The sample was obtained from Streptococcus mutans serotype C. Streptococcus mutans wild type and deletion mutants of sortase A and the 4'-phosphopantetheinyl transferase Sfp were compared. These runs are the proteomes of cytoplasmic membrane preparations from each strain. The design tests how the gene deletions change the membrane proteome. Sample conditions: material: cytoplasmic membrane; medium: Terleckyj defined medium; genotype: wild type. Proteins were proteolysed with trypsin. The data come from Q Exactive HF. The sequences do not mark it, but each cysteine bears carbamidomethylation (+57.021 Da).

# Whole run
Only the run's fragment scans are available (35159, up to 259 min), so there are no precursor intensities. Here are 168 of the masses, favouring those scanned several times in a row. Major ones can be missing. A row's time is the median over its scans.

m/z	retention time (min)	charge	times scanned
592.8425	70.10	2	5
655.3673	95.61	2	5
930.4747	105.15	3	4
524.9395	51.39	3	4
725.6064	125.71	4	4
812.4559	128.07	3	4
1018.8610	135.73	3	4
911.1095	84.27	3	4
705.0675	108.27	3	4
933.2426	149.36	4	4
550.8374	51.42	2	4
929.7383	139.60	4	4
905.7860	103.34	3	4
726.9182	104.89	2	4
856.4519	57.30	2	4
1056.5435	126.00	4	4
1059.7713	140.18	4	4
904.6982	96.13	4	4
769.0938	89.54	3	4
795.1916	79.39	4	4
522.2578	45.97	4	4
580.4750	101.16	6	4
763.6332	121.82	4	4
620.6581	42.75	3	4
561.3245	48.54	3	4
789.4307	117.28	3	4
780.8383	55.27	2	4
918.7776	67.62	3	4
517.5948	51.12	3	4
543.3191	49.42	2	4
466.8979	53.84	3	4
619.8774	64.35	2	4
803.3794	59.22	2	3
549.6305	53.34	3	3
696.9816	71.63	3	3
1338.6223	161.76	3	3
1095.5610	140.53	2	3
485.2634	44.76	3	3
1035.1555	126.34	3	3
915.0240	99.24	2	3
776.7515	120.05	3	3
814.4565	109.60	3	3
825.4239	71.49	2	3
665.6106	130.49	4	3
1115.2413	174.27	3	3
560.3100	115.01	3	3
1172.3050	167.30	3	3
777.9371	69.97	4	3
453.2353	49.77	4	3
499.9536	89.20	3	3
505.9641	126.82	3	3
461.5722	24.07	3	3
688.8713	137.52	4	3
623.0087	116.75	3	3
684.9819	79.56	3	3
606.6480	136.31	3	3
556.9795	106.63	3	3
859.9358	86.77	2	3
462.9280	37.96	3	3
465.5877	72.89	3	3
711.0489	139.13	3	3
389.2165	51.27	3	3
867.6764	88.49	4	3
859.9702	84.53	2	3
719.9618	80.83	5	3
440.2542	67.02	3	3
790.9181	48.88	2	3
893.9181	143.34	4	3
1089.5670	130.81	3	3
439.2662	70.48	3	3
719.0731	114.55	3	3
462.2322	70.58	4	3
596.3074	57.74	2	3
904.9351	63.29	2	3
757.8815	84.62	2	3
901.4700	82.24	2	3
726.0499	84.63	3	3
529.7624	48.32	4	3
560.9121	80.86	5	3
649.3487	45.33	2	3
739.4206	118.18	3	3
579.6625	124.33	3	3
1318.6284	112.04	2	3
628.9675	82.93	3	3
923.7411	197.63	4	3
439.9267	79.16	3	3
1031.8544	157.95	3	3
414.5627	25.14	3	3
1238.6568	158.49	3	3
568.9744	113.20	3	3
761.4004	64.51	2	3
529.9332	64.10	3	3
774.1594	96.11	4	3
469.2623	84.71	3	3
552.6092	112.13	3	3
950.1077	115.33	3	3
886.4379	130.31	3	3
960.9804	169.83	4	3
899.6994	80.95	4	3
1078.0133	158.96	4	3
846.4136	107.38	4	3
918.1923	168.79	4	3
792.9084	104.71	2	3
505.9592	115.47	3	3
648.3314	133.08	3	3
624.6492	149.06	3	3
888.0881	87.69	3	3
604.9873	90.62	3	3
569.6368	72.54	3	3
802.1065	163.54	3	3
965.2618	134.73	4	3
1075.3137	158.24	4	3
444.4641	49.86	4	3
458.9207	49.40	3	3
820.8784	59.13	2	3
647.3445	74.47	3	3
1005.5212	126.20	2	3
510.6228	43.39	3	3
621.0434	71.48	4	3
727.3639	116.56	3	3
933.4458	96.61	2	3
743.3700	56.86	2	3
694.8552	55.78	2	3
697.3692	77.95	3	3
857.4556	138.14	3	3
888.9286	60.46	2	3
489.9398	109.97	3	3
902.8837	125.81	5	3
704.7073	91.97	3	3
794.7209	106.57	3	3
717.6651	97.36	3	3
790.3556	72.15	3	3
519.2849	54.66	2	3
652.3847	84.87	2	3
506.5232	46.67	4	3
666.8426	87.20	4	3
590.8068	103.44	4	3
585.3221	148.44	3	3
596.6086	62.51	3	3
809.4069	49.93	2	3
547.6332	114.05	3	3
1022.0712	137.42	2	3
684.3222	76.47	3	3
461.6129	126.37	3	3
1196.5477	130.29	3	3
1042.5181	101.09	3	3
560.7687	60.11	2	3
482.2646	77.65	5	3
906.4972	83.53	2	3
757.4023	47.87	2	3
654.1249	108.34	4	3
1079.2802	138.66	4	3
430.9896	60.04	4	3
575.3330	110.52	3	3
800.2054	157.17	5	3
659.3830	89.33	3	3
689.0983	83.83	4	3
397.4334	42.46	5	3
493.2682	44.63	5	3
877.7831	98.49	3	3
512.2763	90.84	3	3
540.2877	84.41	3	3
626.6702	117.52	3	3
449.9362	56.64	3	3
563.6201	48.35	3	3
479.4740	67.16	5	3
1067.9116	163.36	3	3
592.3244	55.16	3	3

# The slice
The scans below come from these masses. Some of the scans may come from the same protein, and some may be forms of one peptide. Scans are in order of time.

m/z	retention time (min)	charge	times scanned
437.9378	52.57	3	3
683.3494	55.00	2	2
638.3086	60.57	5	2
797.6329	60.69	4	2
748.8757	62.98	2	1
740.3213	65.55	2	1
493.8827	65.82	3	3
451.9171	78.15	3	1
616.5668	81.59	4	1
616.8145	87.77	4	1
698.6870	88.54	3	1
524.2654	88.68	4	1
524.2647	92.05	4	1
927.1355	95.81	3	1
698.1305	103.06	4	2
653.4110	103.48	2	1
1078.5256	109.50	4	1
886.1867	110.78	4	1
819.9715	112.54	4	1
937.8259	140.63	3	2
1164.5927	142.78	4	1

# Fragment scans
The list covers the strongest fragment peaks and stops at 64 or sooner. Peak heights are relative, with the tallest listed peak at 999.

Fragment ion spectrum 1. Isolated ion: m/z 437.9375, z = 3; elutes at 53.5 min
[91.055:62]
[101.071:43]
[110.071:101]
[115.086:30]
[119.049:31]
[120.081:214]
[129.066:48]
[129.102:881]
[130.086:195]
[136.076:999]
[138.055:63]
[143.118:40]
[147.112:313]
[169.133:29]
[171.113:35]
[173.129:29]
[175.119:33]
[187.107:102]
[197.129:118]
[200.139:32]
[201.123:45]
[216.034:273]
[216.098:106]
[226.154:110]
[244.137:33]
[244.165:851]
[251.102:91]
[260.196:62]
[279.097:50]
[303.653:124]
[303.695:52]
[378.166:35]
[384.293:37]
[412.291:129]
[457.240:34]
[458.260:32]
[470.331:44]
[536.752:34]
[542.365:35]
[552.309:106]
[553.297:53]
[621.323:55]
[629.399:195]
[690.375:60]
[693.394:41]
Fragment annotation:
- 147.112: y1
- 244.165: y2
- 542.365: y5
- 629.399: y6
- 457.240: b4
- 129.102: y1-H2O
- 130.086: y1-NH3
- 226.154: y2-H2O
- 552.309: b5-H2O
- 553.297: b5-NH3
- 101.071: a1
Top candidate: QITNILSGIKPK (probable)

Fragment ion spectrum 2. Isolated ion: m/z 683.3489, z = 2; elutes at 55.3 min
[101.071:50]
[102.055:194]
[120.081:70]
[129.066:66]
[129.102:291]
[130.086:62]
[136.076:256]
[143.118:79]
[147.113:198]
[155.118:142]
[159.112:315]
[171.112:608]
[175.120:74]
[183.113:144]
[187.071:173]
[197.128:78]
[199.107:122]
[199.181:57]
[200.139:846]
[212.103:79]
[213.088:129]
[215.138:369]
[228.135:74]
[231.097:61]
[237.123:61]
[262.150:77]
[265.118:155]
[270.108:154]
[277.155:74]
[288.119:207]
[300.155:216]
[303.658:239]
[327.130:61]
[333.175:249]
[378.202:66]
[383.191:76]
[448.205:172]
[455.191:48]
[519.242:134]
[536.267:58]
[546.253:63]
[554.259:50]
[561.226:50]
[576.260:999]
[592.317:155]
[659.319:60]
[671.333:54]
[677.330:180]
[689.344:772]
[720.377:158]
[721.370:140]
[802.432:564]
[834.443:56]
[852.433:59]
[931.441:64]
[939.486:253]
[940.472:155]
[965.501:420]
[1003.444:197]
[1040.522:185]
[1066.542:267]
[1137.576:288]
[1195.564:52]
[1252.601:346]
Fragment annotation:
- 147.113: y1
- 333.175: y3
- 448.205: y4
- 519.242: y5
- 576.260: y6
- 689.344: y7
- 802.432: y8
- 965.501: y9
- 1066.542: y10
- 1195.564: y11
- 1252.601: y12
- 171.112: b2
- 300.155: b3
- 129.102: y1-H2O
- 130.086: y1-NH3
- 671.333: y7-H2O
- 383.191: b4-H2O
- 546.253: b5-H2O
- 143.118: a2
- 101.071: int(GA-CO)
- 129.066: int(GA)
- 187.071: int(GE)
- 213.088: int(ET-H2O)
- 231.097: int(ET)
- 237.123: int(TY-CO)
- 265.118: int(TY)
- 270.108: int(GET-H2O)
- 277.155: int(YL)
- 288.119: int(GET)
- 378.202: int(TYL)
- 102.055: immonium E
- 136.076: immonium Y
Top candidate: IGETYLIGADGEK (confident)

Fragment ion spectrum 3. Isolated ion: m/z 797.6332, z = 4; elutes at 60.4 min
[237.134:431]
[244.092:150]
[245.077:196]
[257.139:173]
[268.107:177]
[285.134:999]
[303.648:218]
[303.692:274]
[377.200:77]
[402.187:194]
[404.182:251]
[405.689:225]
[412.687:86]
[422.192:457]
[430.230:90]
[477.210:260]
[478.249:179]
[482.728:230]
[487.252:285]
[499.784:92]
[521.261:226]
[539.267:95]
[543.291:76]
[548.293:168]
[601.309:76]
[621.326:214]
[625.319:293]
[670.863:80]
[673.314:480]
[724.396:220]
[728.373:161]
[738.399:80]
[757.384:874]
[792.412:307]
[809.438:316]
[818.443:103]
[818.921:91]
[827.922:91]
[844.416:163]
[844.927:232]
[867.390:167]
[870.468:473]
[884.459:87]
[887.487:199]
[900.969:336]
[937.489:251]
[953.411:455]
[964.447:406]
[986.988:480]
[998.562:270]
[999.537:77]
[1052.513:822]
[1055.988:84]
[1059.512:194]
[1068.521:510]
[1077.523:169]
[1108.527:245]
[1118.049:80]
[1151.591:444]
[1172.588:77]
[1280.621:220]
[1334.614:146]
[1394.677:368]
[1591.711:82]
Fragment annotation:
- 430.230: y4
- 487.252: y5
- 673.314: y7
- 405.689: y8++
- 867.390: y9
- 964.447: y10
- 482.728: y10++
- 1077.523: y11
- 539.267: y11++
- 844.416: y16++
- 900.969: y17++
- 986.988: y19++
- 1068.521: y20++
- 1118.049: y21++
- 285.134: b2
- 422.192: b3
- 521.261: b4
- 412.687: b7++
- 953.411: b8
- 477.210: b8++
- 1055.988: b18++
- 1059.512: y11-H2O
- 404.182: b3-H2O
- 257.139: a2
- 237.134: int(HV)
- 244.092: int(GEG)
- 245.077: int(DE)
- 724.396: int(PLREDL)
Top candidate: FHHVSTDEVYGDLPLREDLPGHGEGPGEK (confident)

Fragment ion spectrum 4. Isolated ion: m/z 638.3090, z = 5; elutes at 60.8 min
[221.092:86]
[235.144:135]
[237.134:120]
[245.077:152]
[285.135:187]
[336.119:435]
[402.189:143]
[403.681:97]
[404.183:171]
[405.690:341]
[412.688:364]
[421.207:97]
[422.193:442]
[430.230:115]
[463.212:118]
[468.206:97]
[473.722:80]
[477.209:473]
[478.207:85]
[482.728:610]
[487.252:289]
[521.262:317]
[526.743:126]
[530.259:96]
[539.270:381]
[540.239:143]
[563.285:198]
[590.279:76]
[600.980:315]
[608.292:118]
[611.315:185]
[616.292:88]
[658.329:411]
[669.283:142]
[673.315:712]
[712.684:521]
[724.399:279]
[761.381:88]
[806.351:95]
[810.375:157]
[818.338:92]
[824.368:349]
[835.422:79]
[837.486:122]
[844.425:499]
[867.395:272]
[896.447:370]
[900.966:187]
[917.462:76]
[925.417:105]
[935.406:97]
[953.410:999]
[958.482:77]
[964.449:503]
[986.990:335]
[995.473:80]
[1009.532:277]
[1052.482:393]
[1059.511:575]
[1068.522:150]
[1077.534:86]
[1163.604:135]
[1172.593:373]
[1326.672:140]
The same neutral mass as scan 3, in a different charge state and at about the same time. Shared peaks include scan 3's y10, y10++, y11, y11++, y16++, y17++, y19++ and y20++.
Fragment annotation:
- 430.230: y4
- 487.252: y5
- 616.292: y6
- 673.315: y7
- 810.375: y8
- 405.690: y8++
- 867.395: y9
- 964.449: y10
- 482.728: y10++
- 1077.534: y11
- 539.270: y11++
- 844.425: y16++
- 563.285: y16+++
- 900.966: y17++
- 600.980: y17+++
- 958.482: y18++
- 986.990: y19++
- 658.329: y19+++
- 1068.522: y20++
- 712.684: y20+++
- 285.135: b2
- 422.193: b3
- 521.262: b4
- 608.292: b5
- 824.368: b7
- 412.688: b7++
- 953.410: b8
- 477.209: b8++
- 1052.482: b9
- 526.743: b9++
- 473.722: y10-H2O++
- 530.259: y11-H2O++
- 835.422: y16-H2O++
- 404.183: b3-H2O
- 590.279: b5-H2O
- 806.351: b7-H2O
- 403.681: b7-H2O++
- 935.406: b8-H2O
- 468.206: b8-H2O++
- 925.417: a8
- 221.092: int(YG)
- 237.134: int(HV)
- 245.077: int(DE)
- 336.119: int(YGD)
- 478.207: int(PGHGE)
- 611.315: int(PLRED)
- 724.399: int(PLREDL)
Top candidate: FHHVSTDEVYGDLPLREDLPGHGEGPGEK (confident)

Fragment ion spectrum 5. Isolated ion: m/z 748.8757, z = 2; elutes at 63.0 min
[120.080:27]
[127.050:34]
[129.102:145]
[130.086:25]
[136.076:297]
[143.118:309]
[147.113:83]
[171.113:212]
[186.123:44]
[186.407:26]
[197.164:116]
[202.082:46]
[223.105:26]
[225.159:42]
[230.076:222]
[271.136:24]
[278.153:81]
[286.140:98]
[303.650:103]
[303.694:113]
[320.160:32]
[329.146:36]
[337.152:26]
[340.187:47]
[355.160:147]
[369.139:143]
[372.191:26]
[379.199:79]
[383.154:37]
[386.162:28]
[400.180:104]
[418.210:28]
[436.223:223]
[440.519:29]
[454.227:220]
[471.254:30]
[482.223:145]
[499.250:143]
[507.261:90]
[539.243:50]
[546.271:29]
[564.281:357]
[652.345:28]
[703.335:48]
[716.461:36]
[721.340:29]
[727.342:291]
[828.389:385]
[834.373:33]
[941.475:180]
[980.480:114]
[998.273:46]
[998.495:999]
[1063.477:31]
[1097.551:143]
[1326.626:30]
Fragment annotation:
- 147.113: y1
- 278.153: y2
- 379.199: y3
- 436.223: y4
- 507.261: y5
- 564.281: y6
- 727.342: y7
- 828.389: y8
- 941.475: y9
- 998.495: y10
- 1326.626: y13
- 171.113: b2
- 286.140: b3
- 400.180: b4
- 499.250: b5
- 129.102: y1-H2O
- 130.086: y1-NH3
- 418.210: y4-H2O
- 546.271: y6-H2O
- 980.480: y10-H2O
- 383.154: b4-NH3
- 482.223: b5-NH3
- 539.243: b6-NH3
- 143.118: a2
- 471.254: a5
- 202.082: int(DN-CO)
- 230.076: int(DN)
- 329.146: int(DNV)
- 136.076: immonium Y
Top candidate: GLDNVGLTYGAGTMK (confident)

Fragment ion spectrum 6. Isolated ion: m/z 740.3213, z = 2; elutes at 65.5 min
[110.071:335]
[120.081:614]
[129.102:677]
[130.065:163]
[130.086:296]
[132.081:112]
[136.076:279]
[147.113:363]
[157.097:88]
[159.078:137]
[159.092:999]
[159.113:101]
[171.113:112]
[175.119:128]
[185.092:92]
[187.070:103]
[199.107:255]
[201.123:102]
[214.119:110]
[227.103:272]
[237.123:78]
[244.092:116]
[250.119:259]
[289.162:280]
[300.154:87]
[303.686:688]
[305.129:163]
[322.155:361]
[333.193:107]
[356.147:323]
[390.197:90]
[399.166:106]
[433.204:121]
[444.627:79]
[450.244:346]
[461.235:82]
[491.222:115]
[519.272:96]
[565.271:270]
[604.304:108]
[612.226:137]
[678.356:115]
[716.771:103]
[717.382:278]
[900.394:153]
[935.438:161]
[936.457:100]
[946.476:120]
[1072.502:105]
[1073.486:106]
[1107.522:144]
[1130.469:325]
Fragment annotation:
- 147.113: y1
- 333.193: y2
- 519.272: y3
- 900.394: y6
- 129.102: y1-H2O
- 130.086: y1-NH3
- 322.155: a2
- 110.071: immonium H
- 136.076: immonium Y
- 159.092: immonium W
Top candidate: WYTEHEDWWK (confident)
Apparently also in the isolation window: LAINEAGISPEEVNYVNAHGTSTQANEK, 4+, precursor 739.86. Ions: y3 390.197, y4 461.235, y9 935.438, y10 1072.502

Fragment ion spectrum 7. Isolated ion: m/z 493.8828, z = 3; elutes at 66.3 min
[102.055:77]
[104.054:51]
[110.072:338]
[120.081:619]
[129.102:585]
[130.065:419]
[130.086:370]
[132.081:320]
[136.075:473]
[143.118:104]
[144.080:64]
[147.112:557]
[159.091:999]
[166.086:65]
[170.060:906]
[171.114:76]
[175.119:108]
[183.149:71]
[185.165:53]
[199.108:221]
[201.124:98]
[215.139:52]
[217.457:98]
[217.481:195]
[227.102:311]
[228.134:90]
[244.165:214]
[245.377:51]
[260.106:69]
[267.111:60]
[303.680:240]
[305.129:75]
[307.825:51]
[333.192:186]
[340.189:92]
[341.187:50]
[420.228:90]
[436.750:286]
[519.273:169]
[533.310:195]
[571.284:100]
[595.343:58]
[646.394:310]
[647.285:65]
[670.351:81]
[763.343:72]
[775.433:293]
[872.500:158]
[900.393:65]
The same neutral mass as scan 6, at another charge. Recurring here: that scan's y1, y2, y3 and y6.
Fragment annotation:
- 147.112: y1
- 333.192: y2
- 519.273: y3
- 763.343: y5
- 900.393: y6
- 647.285: y9++
- 129.102: y1-H2O
- 130.086: y1-NH3
- 102.055: immonium E
- 110.072: immonium H
- 136.075: immonium Y
- 159.091: immonium W
Top candidate: WYTEHEDWWK (confident)

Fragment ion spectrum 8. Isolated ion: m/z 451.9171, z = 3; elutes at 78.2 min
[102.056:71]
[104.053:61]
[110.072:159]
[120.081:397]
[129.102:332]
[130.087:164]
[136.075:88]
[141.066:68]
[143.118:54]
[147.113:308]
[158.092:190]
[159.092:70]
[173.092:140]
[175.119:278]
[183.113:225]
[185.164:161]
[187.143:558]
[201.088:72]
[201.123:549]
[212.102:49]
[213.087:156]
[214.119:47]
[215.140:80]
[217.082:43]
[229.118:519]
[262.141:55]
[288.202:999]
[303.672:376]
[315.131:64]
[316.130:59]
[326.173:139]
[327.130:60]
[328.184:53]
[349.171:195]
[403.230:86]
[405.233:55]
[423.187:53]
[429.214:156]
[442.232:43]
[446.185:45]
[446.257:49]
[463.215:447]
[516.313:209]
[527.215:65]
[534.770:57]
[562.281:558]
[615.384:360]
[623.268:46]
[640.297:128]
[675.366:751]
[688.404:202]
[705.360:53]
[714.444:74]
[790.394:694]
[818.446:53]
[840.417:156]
Fragment annotation:
- 175.119: y1
- 288.202: y2
- 403.230: y3
- 516.313: y4
- 615.384: y5
- 714.444: y6
- 201.088: b2
- 315.131: b3
- 527.215: b5
- 640.297: b6
- 158.092: y1-NH3
- 623.268: b6-NH3
- 173.092: a2
- 326.173: int(PDI)
- 327.130: int(NPD)
- 102.056: immonium E
Top candidate: AENPDIVVLDIR (confident)

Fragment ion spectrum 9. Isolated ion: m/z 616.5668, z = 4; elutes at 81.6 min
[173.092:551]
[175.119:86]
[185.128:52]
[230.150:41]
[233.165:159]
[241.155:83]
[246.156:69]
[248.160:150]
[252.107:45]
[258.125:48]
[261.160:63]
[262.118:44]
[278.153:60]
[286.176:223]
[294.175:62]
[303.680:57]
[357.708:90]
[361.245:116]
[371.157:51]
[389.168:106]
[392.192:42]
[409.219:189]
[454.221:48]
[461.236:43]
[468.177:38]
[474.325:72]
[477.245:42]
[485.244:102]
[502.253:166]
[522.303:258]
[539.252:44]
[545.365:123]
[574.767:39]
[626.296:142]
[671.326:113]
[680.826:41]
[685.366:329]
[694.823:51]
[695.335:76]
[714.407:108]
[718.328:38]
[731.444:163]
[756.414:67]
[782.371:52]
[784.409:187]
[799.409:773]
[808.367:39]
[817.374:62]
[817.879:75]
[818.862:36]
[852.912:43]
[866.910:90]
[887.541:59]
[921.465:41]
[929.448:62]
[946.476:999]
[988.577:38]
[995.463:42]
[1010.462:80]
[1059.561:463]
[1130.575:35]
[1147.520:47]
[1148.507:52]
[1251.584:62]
Fragment annotation:
- 248.160: y2
- 361.245: y3
- 474.325: y4
- 545.365: y5
- 731.444: y6
- 887.541: y8
- 988.577: y9
- 485.244: b4
- 671.326: b5
- 784.409: b6
- 921.465: b7
- 461.236: b7++
- 1251.584: b10
- 626.296: b10++
- 694.823: b11++
- 817.374: b14++
- 866.910: b15++
- 995.463: b17++
- 230.150: y2-H2O
- 357.708: y6-NH3++
- 808.367: b14-H2O++
- 756.414: a6
- 817.879: b14++ 13C
Top candidate: NVRDWIHTNDHSTGVWAILTK (confident)
Apparently also in the isolation window: NHHLIVLAEGVMHGEEFAAQMK, 4+, precursor 616.06. Ions: b2 252.107, y2 278.153, b3 389.168, y4 477.245, b4 502.253, b6 714.407, y9 1010.462, y10 1147.520

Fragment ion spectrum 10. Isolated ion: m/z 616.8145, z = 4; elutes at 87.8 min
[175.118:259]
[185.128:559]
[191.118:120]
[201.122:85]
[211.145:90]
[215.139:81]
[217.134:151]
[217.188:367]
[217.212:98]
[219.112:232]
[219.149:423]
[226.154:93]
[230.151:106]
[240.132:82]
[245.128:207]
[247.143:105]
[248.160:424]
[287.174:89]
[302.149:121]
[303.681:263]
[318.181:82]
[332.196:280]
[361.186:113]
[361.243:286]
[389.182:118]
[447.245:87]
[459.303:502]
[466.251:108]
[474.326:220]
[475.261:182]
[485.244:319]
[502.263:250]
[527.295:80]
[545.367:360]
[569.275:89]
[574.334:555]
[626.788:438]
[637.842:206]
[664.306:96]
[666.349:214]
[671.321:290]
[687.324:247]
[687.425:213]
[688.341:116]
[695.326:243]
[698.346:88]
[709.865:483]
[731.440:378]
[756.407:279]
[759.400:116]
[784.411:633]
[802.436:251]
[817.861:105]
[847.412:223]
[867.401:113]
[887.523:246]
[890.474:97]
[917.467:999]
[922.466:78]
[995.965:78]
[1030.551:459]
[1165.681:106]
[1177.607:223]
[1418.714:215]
Against scan 9, this peptide measures about 0.99 Da heavier. The peaks in common include scan 9's b5, b6, y2, y3, y4, y5, y6 and y8. Shifted by that mass, divided by the ion's charge: that scan's b10++ to 626.788, b11++ to 695.326, b14++ to 817.861, b15++ to 867.401, b17++ to 995.965.
Fragment annotation:
- 248.160: y2
- 361.243: y3
- 474.326: y4
- 545.367: y5
- 731.440: y6
- 887.523: y8
- 485.244: b4
- 671.321: b5
- 784.411: b6
- 569.275: b9++
- 626.788: b10++
- 695.326: b11++
- 817.861: b14++
- 867.401: b15++
- 995.965: b17++
- 664.306: b17+++
- 230.151: y2-H2O
Top candidate: NVRDWIHTN(deam)DHSTGVWAILTK (probable)

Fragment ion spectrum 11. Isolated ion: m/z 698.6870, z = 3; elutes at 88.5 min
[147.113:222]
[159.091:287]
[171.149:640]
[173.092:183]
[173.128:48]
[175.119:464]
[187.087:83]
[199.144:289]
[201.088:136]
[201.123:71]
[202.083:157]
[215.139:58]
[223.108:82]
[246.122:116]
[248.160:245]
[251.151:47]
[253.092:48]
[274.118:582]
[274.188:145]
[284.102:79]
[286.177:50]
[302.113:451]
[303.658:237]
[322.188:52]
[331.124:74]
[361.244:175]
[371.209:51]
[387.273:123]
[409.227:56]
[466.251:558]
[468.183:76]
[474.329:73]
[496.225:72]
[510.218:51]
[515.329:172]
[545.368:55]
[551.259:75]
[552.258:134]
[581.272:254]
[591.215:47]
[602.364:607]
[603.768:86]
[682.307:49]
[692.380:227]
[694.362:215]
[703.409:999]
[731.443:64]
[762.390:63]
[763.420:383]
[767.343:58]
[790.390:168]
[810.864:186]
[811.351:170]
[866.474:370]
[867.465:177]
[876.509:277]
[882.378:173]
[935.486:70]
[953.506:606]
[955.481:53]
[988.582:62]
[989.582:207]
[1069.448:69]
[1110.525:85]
Against scan 9, the neutral mass is about 369.20 Da lighter. The peaks in common include that scan's y2, y3, y4, y5, y6 and y9. Moved by the same mass, divided by the ion's charge: scan 9's b7 to 552.258 (b4 here), b10 to 882.378 (b7 here), b11++ to 510.218 (b8++ here), b15++ to 682.307 (b12++ here), b17++ to 810.864 (b14++ here).
Fragment annotation:
- 147.113: y1
- 248.160: y2
- 361.244: y3
- 474.329: y4
- 545.368: y5
- 731.443: y6
- 988.582: y9
- 302.113: b2
- 552.258: b4
- 767.343: b6
- 882.378: b7
- 510.218: b8++
- 682.307: b12++
- 810.864: b14++
- 284.102: b2-H2O
- 274.118: a2
- 331.124: int(TND)
- 371.209: int(WAI)
- 468.183: int(HTND)
- 159.091: immonium W
Top candidate: DWIHTNDHSTGVWAILTK (confident)
Apparently also in the isolation window: VVSWYDNEM(ox)SYTSQLVR, 3+, precursor 698.32. Ions: y1 175.119, b2 199.144, y2 274.188, b3 286.177, y3 387.273, y4 515.329, y5 602.364, y6 703.409, y7 866.474, y8 953.506

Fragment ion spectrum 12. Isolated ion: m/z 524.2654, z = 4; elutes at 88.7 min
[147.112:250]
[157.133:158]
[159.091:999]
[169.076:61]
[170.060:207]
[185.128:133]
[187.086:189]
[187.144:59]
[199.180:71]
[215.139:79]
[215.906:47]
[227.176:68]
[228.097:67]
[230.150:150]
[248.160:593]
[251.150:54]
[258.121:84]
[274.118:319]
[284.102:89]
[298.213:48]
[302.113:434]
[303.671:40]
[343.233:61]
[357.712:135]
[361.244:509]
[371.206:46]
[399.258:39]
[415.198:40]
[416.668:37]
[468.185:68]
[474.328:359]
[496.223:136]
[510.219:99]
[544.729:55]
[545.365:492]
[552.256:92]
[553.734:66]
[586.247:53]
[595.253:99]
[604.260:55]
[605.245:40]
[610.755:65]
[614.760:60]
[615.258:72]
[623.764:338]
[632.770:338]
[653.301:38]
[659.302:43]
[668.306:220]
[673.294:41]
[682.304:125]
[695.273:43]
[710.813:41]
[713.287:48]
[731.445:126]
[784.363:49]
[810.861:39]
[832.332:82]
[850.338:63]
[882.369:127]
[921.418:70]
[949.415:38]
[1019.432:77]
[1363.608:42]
The same neutral mass as scan 11, at another charge and at about the same time. Recurring here: that scan's b12++, b14++, y1, y2, y3, y4, y5 and y6.
Fragment annotation:
- 147.112: y1
- 248.160: y2
- 361.244: y3
- 474.328: y4
- 545.365: y5
- 731.445: y6
- 302.113: b2
- 415.198: b3
- 552.256: b4
- 653.301: b5
- 882.369: b7
- 1019.432: b8
- 510.219: b8++
- 553.734: b9++
- 604.260: b10++
- 632.770: b11++
- 1363.608: b12
- 682.304: b12++
- 810.861: b14++
- 230.150: y2-H2O
- 343.233: y3-H2O
- 357.712: y6-NH3++
- 284.102: b2-H2O
- 544.729: b9-H2O++
- 595.253: b10-H2O++
- 623.764: b11-H2O++
- 673.294: b12-H2O++
- 274.118: a2
- 157.133: int(AI-CO)
- 185.128: int(AI)
- 187.144: int(LT-CO)
- 199.180: int(IL-CO)
- 215.139: int(LT)
- 227.176: int(IL)
- 251.150: int(IH)
- 258.121: int(WA)
- 298.213: int(AIL)
- 371.206: int(WAI)
- 399.258: int(AILT)
- 468.185: int(HTND)
- 159.091: immonium W
Top candidate: DWIHTNDHSTGVWAILTK (confident)

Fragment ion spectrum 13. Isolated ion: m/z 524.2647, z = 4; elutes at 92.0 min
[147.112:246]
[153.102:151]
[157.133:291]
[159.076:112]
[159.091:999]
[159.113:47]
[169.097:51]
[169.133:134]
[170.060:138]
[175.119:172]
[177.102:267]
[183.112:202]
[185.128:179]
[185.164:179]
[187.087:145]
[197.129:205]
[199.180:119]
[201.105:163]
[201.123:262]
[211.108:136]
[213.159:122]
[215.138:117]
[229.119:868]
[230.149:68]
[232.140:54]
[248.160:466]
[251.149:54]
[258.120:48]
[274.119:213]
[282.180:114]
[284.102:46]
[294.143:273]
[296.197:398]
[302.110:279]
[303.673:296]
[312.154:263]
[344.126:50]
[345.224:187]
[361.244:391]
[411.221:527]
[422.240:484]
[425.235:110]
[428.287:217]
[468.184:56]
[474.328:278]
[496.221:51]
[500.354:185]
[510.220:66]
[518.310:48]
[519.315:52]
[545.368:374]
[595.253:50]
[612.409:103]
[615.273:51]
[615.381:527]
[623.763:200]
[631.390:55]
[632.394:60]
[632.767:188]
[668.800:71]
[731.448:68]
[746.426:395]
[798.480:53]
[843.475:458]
Same precursor as scan 12, but 3 min later. Recurring here: that scan's b8++, b11++, y1, y2, y3, y4, y5 and y6.
Fragment annotation:
- 147.112: y1
- 248.160: y2
- 361.244: y3
- 474.328: y4
- 545.368: y5
- 731.448: y6
- 302.110: b2
- 510.220: b8++
- 632.767: b11++
- 230.149: y2-H2O
- 284.102: b2-H2O
- 595.253: b10-H2O++
- 623.763: b11-H2O++
- 274.119: a2
- 468.184: int(HTND)
- 159.091: immonium W
Top candidate: DWIHTNDHSTGVWAILTK (confident)

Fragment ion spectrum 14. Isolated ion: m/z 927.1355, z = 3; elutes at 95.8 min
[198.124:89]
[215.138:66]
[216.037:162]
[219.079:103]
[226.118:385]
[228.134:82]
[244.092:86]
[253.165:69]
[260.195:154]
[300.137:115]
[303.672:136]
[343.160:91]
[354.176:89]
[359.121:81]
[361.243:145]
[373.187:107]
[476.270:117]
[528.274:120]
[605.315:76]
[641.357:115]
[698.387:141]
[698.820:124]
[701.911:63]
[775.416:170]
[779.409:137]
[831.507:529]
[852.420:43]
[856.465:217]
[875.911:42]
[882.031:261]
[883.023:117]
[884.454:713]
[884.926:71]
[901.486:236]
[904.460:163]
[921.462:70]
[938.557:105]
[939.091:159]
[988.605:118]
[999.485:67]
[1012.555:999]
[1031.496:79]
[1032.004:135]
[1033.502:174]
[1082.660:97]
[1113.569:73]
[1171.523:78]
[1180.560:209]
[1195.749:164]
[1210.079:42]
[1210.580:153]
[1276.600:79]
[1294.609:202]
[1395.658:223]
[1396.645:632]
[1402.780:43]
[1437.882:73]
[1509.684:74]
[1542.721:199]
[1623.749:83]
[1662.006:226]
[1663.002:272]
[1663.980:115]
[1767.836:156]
Fragment annotation:
- 260.195: y2
- 361.243: y3
- 476.270: y4
- 605.315: y5
- 775.416: y7
- 904.460: y8
- 1033.502: y9
- 1180.560: y10
- 1294.609: y11
- 1395.658: y12
- 1542.721: y13
- 1767.836: y15
- 528.274: b4
- 641.357: b5
- 698.387: b6
- 884.454: b7
- 1012.555: b8
- 1031.496: b17++
- 1210.079: b20++
- 1276.600: y11-H2O
- 875.911: y15-NH3++
- 253.165: b2-NH3
- 856.465: a7
- 921.462: precursor-NH3+++
- 198.124: int(PQ-CO)
- 215.138: int(TI)
- 226.118: int(PQ)
- 373.187: int(PQF)
- 1032.004: b17++ 13C
Top candidate: LREELGWKPQFTNFEEGLEDTIK (confident)

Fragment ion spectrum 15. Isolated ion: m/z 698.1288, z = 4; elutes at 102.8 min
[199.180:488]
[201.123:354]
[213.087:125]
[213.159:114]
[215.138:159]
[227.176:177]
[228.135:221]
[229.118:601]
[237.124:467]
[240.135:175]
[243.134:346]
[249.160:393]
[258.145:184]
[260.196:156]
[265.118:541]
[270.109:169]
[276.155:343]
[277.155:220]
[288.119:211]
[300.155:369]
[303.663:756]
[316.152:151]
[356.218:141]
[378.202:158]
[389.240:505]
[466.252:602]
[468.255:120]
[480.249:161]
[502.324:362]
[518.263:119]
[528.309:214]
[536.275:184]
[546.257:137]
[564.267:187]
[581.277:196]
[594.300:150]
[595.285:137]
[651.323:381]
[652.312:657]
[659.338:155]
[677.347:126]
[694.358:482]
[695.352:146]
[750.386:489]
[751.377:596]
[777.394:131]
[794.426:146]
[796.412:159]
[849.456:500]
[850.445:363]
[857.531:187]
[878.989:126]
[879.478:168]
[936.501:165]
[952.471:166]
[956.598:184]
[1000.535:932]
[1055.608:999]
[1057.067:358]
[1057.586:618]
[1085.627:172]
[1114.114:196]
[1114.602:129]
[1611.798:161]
Fragment annotation:
- 276.155: y2
- 389.240: y3
- 502.324: y4
- 857.531: y7
- 956.598: y8
- 878.989: y15++
- 936.501: y16++
- 1000.535: y18++
- 1057.067: y19++
- 300.155: b3
- 564.267: b5
- 677.347: b6
- 258.145: y2-H2O
- 546.257: b5-H2O
- 659.338: b6-H2O
- 536.275: a5
- 270.109: int(GET-H2O)
- 288.119: int(GET)
- 356.218: int(LEL)
- 378.202: int(TYL)
Top candidate: IGETYLIGADGEKN(deam)NKEVLELILEK (possible); IGETYLIGADGEKNN(deam)KEVLELILEK (possible)
Localization is not certain.

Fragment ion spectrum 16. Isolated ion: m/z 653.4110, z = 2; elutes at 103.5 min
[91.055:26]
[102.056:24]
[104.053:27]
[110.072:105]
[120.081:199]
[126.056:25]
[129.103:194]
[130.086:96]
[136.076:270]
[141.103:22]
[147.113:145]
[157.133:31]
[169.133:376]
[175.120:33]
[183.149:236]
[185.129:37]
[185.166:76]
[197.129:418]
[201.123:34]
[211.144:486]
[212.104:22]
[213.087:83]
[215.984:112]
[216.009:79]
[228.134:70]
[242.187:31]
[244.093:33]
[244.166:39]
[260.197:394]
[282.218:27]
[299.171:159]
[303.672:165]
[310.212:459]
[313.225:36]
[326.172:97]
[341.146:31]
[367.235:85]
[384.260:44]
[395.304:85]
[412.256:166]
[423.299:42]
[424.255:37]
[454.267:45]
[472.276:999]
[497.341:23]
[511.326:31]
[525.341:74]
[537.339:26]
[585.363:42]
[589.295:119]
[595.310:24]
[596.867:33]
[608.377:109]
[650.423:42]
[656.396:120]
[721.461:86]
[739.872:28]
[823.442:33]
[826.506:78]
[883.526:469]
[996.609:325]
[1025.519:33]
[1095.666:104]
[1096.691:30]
Fragment annotation:
- 147.113: y1
- 260.197: y2
- 472.276: y4
- 585.363: y5
- 656.396: y6
- 826.506: y8
- 883.526: y9
- 996.609: y10
- 596.867: y12++
- 211.144: b2
- 310.212: b3
- 423.299: b4
- 537.339: b6
- 650.423: b7
- 721.461: b8
- 129.103: y1-H2O
- 130.086: y1-NH3
- 242.187: y2-H2O
- 454.267: y4-H2O
- 183.149: a2
- 282.218: a3
- 395.304: a4
- 157.133: int(IA-CO)
- 169.133: int(PV-CO)
- 185.129: int(IA)
- 197.129: int(PV)
- 213.087: int(PD)
- 228.134: int(IGG)
- 299.171: int(GGIA)
- 326.172: int(IPD)
- 367.235: int(PVIG)
- 424.255: int(PVIGG)
Top candidate: LPVIGGIAIPDLK (confident)

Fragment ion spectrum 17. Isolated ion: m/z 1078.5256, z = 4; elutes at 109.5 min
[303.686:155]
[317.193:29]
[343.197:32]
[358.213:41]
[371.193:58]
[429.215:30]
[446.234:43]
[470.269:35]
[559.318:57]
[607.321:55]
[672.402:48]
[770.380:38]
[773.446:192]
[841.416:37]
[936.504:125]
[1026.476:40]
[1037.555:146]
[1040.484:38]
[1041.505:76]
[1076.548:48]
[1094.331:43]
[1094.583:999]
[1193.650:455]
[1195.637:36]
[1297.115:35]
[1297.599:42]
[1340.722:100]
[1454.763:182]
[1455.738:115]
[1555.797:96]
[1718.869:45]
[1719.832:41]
Fragment annotation:
- 317.193: y3
- 446.234: y4
- 559.318: y5
- 672.402: y6
- 773.446: y7
- 936.504: y8
- 1037.555: y9
- 1094.583: y10
- 1193.650: y11
- 1340.722: y12
- 1454.763: y13
- 1555.797: y14
- 1718.869: y15
- 371.193: b4
- 607.321: b6
- 770.380: b7
- 841.416: b8
- 1041.505: b10
- 1026.476: b19++
- 1297.115: b24++
- 429.215: y4-NH3
- 343.197: a4
- 358.213: int(PFI)
Top candidate: ADAIVHYAAESHNDNSLKDPSPFIYTNFVGTYTLLEAAR (confident)

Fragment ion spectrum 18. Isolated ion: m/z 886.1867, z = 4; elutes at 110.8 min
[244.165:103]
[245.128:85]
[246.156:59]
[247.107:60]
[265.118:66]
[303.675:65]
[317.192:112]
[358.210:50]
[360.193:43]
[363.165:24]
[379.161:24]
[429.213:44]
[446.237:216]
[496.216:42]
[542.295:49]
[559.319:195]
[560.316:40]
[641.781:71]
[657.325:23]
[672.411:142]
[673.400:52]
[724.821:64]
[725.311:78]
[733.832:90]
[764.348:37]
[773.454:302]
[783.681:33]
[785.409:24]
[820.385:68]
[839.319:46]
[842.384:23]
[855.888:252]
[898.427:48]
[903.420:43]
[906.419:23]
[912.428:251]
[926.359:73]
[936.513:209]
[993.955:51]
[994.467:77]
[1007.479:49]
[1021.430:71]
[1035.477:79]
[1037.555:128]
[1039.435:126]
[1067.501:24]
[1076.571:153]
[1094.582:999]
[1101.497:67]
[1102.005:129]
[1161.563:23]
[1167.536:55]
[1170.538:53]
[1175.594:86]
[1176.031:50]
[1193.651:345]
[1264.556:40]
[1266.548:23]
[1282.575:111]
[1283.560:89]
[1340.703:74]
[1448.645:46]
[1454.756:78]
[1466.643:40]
Compared with scan 17, the neutral mass is about 769.36 Da lighter. The peaks in common include that scan's y6, y7, y8, y9, y10, y11, y12 and y13. Moved by the same mass, divided by the ion's charge: scan 17's b24++ to 912.428 (b17++ here).
Fragment annotation:
- 246.156: y2
- 317.192: y3
- 446.237: y4
- 559.319: y5
- 672.411: y6
- 773.454: y7
- 936.513: y8
- 1037.555: y9
- 1094.582: y10
- 1193.651: y11
- 1340.703: y12
- 1454.756: y13
- 496.216: b5
- 839.319: b8
- 926.359: b9
- 1039.435: b10
- 1167.536: b11
- 1282.575: b12
- 641.781: b12++
- 1466.643: b14
- 733.832: b14++
- 855.888: b16++
- 912.428: b17++
- 993.955: b18++
- 1101.497: b20++
- 429.213: y4-NH3
- 542.295: y5-NH3
- 1076.571: y10-H2O
- 1021.430: b10-H2O
- 1264.556: b12-H2O
- 1448.645: b14-H2O
- 724.821: b14-H2O++
- 725.311: b14-NH3++
- 903.420: b17-H2O++
- 1035.477: b19-H2O++
- 245.128: int(PF)
- 247.107: int(YT-H2O)
- 265.118: int(YT)
- 358.210: int(PFI)
- 363.165: int(TNF)
- 379.161: int(YTN)
- 1102.005: b20++ 13C
Top candidate: AAESHNDNSLKDPSPFIYTNFVGTYTLLEAAR (confident)

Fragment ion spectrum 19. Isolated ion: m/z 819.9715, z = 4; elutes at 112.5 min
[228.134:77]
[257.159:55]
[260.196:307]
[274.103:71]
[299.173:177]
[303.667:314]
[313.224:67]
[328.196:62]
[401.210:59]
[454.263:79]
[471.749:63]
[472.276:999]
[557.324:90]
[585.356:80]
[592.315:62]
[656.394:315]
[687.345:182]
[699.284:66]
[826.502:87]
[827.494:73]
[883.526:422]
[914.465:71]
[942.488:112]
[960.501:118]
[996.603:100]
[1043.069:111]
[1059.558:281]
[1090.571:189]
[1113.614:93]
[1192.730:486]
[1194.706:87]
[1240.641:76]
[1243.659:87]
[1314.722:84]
Compared with scan 16, the neutral mass is about 1971.05 Da heavier. The peaks in common include scan 16's y2, y4, y5, y6, y8, y9 and y10.
Fragment annotation:
- 260.196: y2
- 472.276: y4
- 585.356: y5
- 656.394: y6
- 826.502: y8
- 883.526: y9
- 996.603: y10
- 1192.730: y12
- 557.324: b5
- 960.501: b9
- 1059.558: b10
- 1314.722: b13
- 1043.069: b20++
- 454.263: y4-H2O
- 942.488: b9-H2O
- 471.749: b9-H2O++
- 228.134: int(IGG)
- 257.159: int(QK)
- 299.173: int(GGIA)
- 328.196: int(AQK)
Top candidate: KVESISTQSVLAAQMAAQKLPVIGGIAIPDLK (probable)

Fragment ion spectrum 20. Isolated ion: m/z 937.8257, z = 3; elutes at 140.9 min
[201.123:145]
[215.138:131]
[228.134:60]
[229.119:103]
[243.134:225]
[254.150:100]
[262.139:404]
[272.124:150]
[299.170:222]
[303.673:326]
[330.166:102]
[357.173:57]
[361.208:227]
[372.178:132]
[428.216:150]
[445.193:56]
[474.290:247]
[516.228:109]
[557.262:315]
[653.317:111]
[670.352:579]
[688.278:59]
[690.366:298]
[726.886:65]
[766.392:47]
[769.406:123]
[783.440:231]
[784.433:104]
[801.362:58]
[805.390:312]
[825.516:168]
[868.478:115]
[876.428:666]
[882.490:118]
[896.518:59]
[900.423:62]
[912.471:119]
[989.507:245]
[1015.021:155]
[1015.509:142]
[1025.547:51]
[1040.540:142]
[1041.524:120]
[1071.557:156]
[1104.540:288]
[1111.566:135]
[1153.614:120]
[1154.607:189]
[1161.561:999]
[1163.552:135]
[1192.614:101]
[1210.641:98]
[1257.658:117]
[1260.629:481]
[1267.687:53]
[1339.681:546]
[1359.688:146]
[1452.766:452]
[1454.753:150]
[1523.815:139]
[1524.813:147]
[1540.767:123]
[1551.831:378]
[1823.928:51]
Fragment annotation:
- 262.139: y2
- 361.208: y3
- 474.290: y4
- 690.366: y6
- 805.390: y7
- 876.428: y8
- 989.507: y9
- 1104.540: y10
- 1161.561: y11
- 1260.629: y12
- 1359.688: y13
- 1015.021: y19++
- 1071.557: y20++
- 1192.614: y22++
- 299.170: b3
- 428.216: b4
- 557.262: b5
- 1111.566: b10
- 1210.641: b11
- 1339.681: b12
- 1452.766: b13
- 726.886: b13++
- 1551.831: b14
- 653.317: b6-NH3
- 766.392: b7-NH3
- 201.123: int(VE-CO)
- 215.138: int(LE-CO)
- 228.134: int(NL)
- 229.119: int(VE)
- 243.134: int(LE)
- 272.124: int(VGD)
- 330.166: int(SEL)
- 357.173: int(NLE)
- 372.178: int(LEE)
- 445.193: int(DSEL)
Top candidate: ANLEEILGDRVELVVGDIADSELVDK (confident)

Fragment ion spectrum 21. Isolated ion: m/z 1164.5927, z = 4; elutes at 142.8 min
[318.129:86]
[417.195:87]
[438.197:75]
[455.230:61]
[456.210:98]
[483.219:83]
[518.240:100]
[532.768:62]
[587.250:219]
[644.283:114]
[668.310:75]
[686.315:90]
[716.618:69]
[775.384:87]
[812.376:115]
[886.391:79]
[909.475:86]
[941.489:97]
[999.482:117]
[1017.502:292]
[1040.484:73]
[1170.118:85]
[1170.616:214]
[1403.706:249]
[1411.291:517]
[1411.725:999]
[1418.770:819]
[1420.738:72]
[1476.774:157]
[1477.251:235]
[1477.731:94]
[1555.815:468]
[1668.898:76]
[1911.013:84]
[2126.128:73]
Fragment annotation: none
Top candidate: unidentified

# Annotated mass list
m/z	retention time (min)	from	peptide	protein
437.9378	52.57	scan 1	QITNILSGIKPK	rmlB
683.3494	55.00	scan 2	IGETYLIGADGEK	rmlB
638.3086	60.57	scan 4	FHHVSTDEVYGDLPLREDLPGHGEGPGEK	rmlB
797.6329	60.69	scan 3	FHHVSTDEVYGDLPLREDLPGHGEGPGEK	rmlB
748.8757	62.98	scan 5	GLDNVGLTYGAGTMK	Sortase A (A0A0F7J4L2)
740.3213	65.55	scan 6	WYTEHEDWWK	rmlB
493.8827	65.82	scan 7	WYTEHEDWWK	rmlB
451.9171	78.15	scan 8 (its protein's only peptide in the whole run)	AENPDIVVLDIR	Rhodanese-like domain-containing protein (A0AAX1K1X8) (rests on one peptide)
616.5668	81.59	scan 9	NVRDWIHTNDHSTGVWAILTK	rmlB
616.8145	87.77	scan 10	NVRDWIHTN(deam)DHSTGVWAILTK	rmlB
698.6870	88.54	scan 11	DWIHTNDHSTGVWAILTK	rmlB
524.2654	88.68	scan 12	DWIHTNDHSTGVWAILTK	rmlB
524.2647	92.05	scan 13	DWIHTNDHSTGVWAILTK	rmlB
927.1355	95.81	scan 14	LREELGWKPQFTNFEEGLEDTIK	rmlB
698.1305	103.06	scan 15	IGETYLIGADGEKN(deam)NKEVLELILEK (site uncertain)	rmlB
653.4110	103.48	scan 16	LPVIGGIAIPDLK	Sortase A (A0A0F7J4L2)
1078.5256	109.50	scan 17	ADAIVHYAAESHNDNSLKDPSPFIYTNFVGTYTLLEAAR	a variant or close relative of rmlB
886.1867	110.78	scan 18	AAESHNDNSLKDPSPFIYTNFVGTYTLLEAAR	a variant or close relative of rmlB
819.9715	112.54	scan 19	KVESISTQSVLAAQMAAQKLPVIGGIAIPDLK	Sortase A (A0A0F7J4L2)
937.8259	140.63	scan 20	ANLEEILGDRVELVVGDIADSELVDK	rmlB
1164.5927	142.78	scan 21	unassigned	-

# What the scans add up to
- Scans 1, 2, 3, 4, 6, 7, 9, 10, 11, 12, 13, 14, 15, 17, 18 and 20: 11 peptides of dTDP-glucose 4,6-dehydratase (rmlB, P95780) or of its close relatives.
- Scans 5, 16 and 19: 3 peptides of Sortase A (A0A0F7J4L2). These scans cover residues 71-102 and 110-124 of its 246 residues.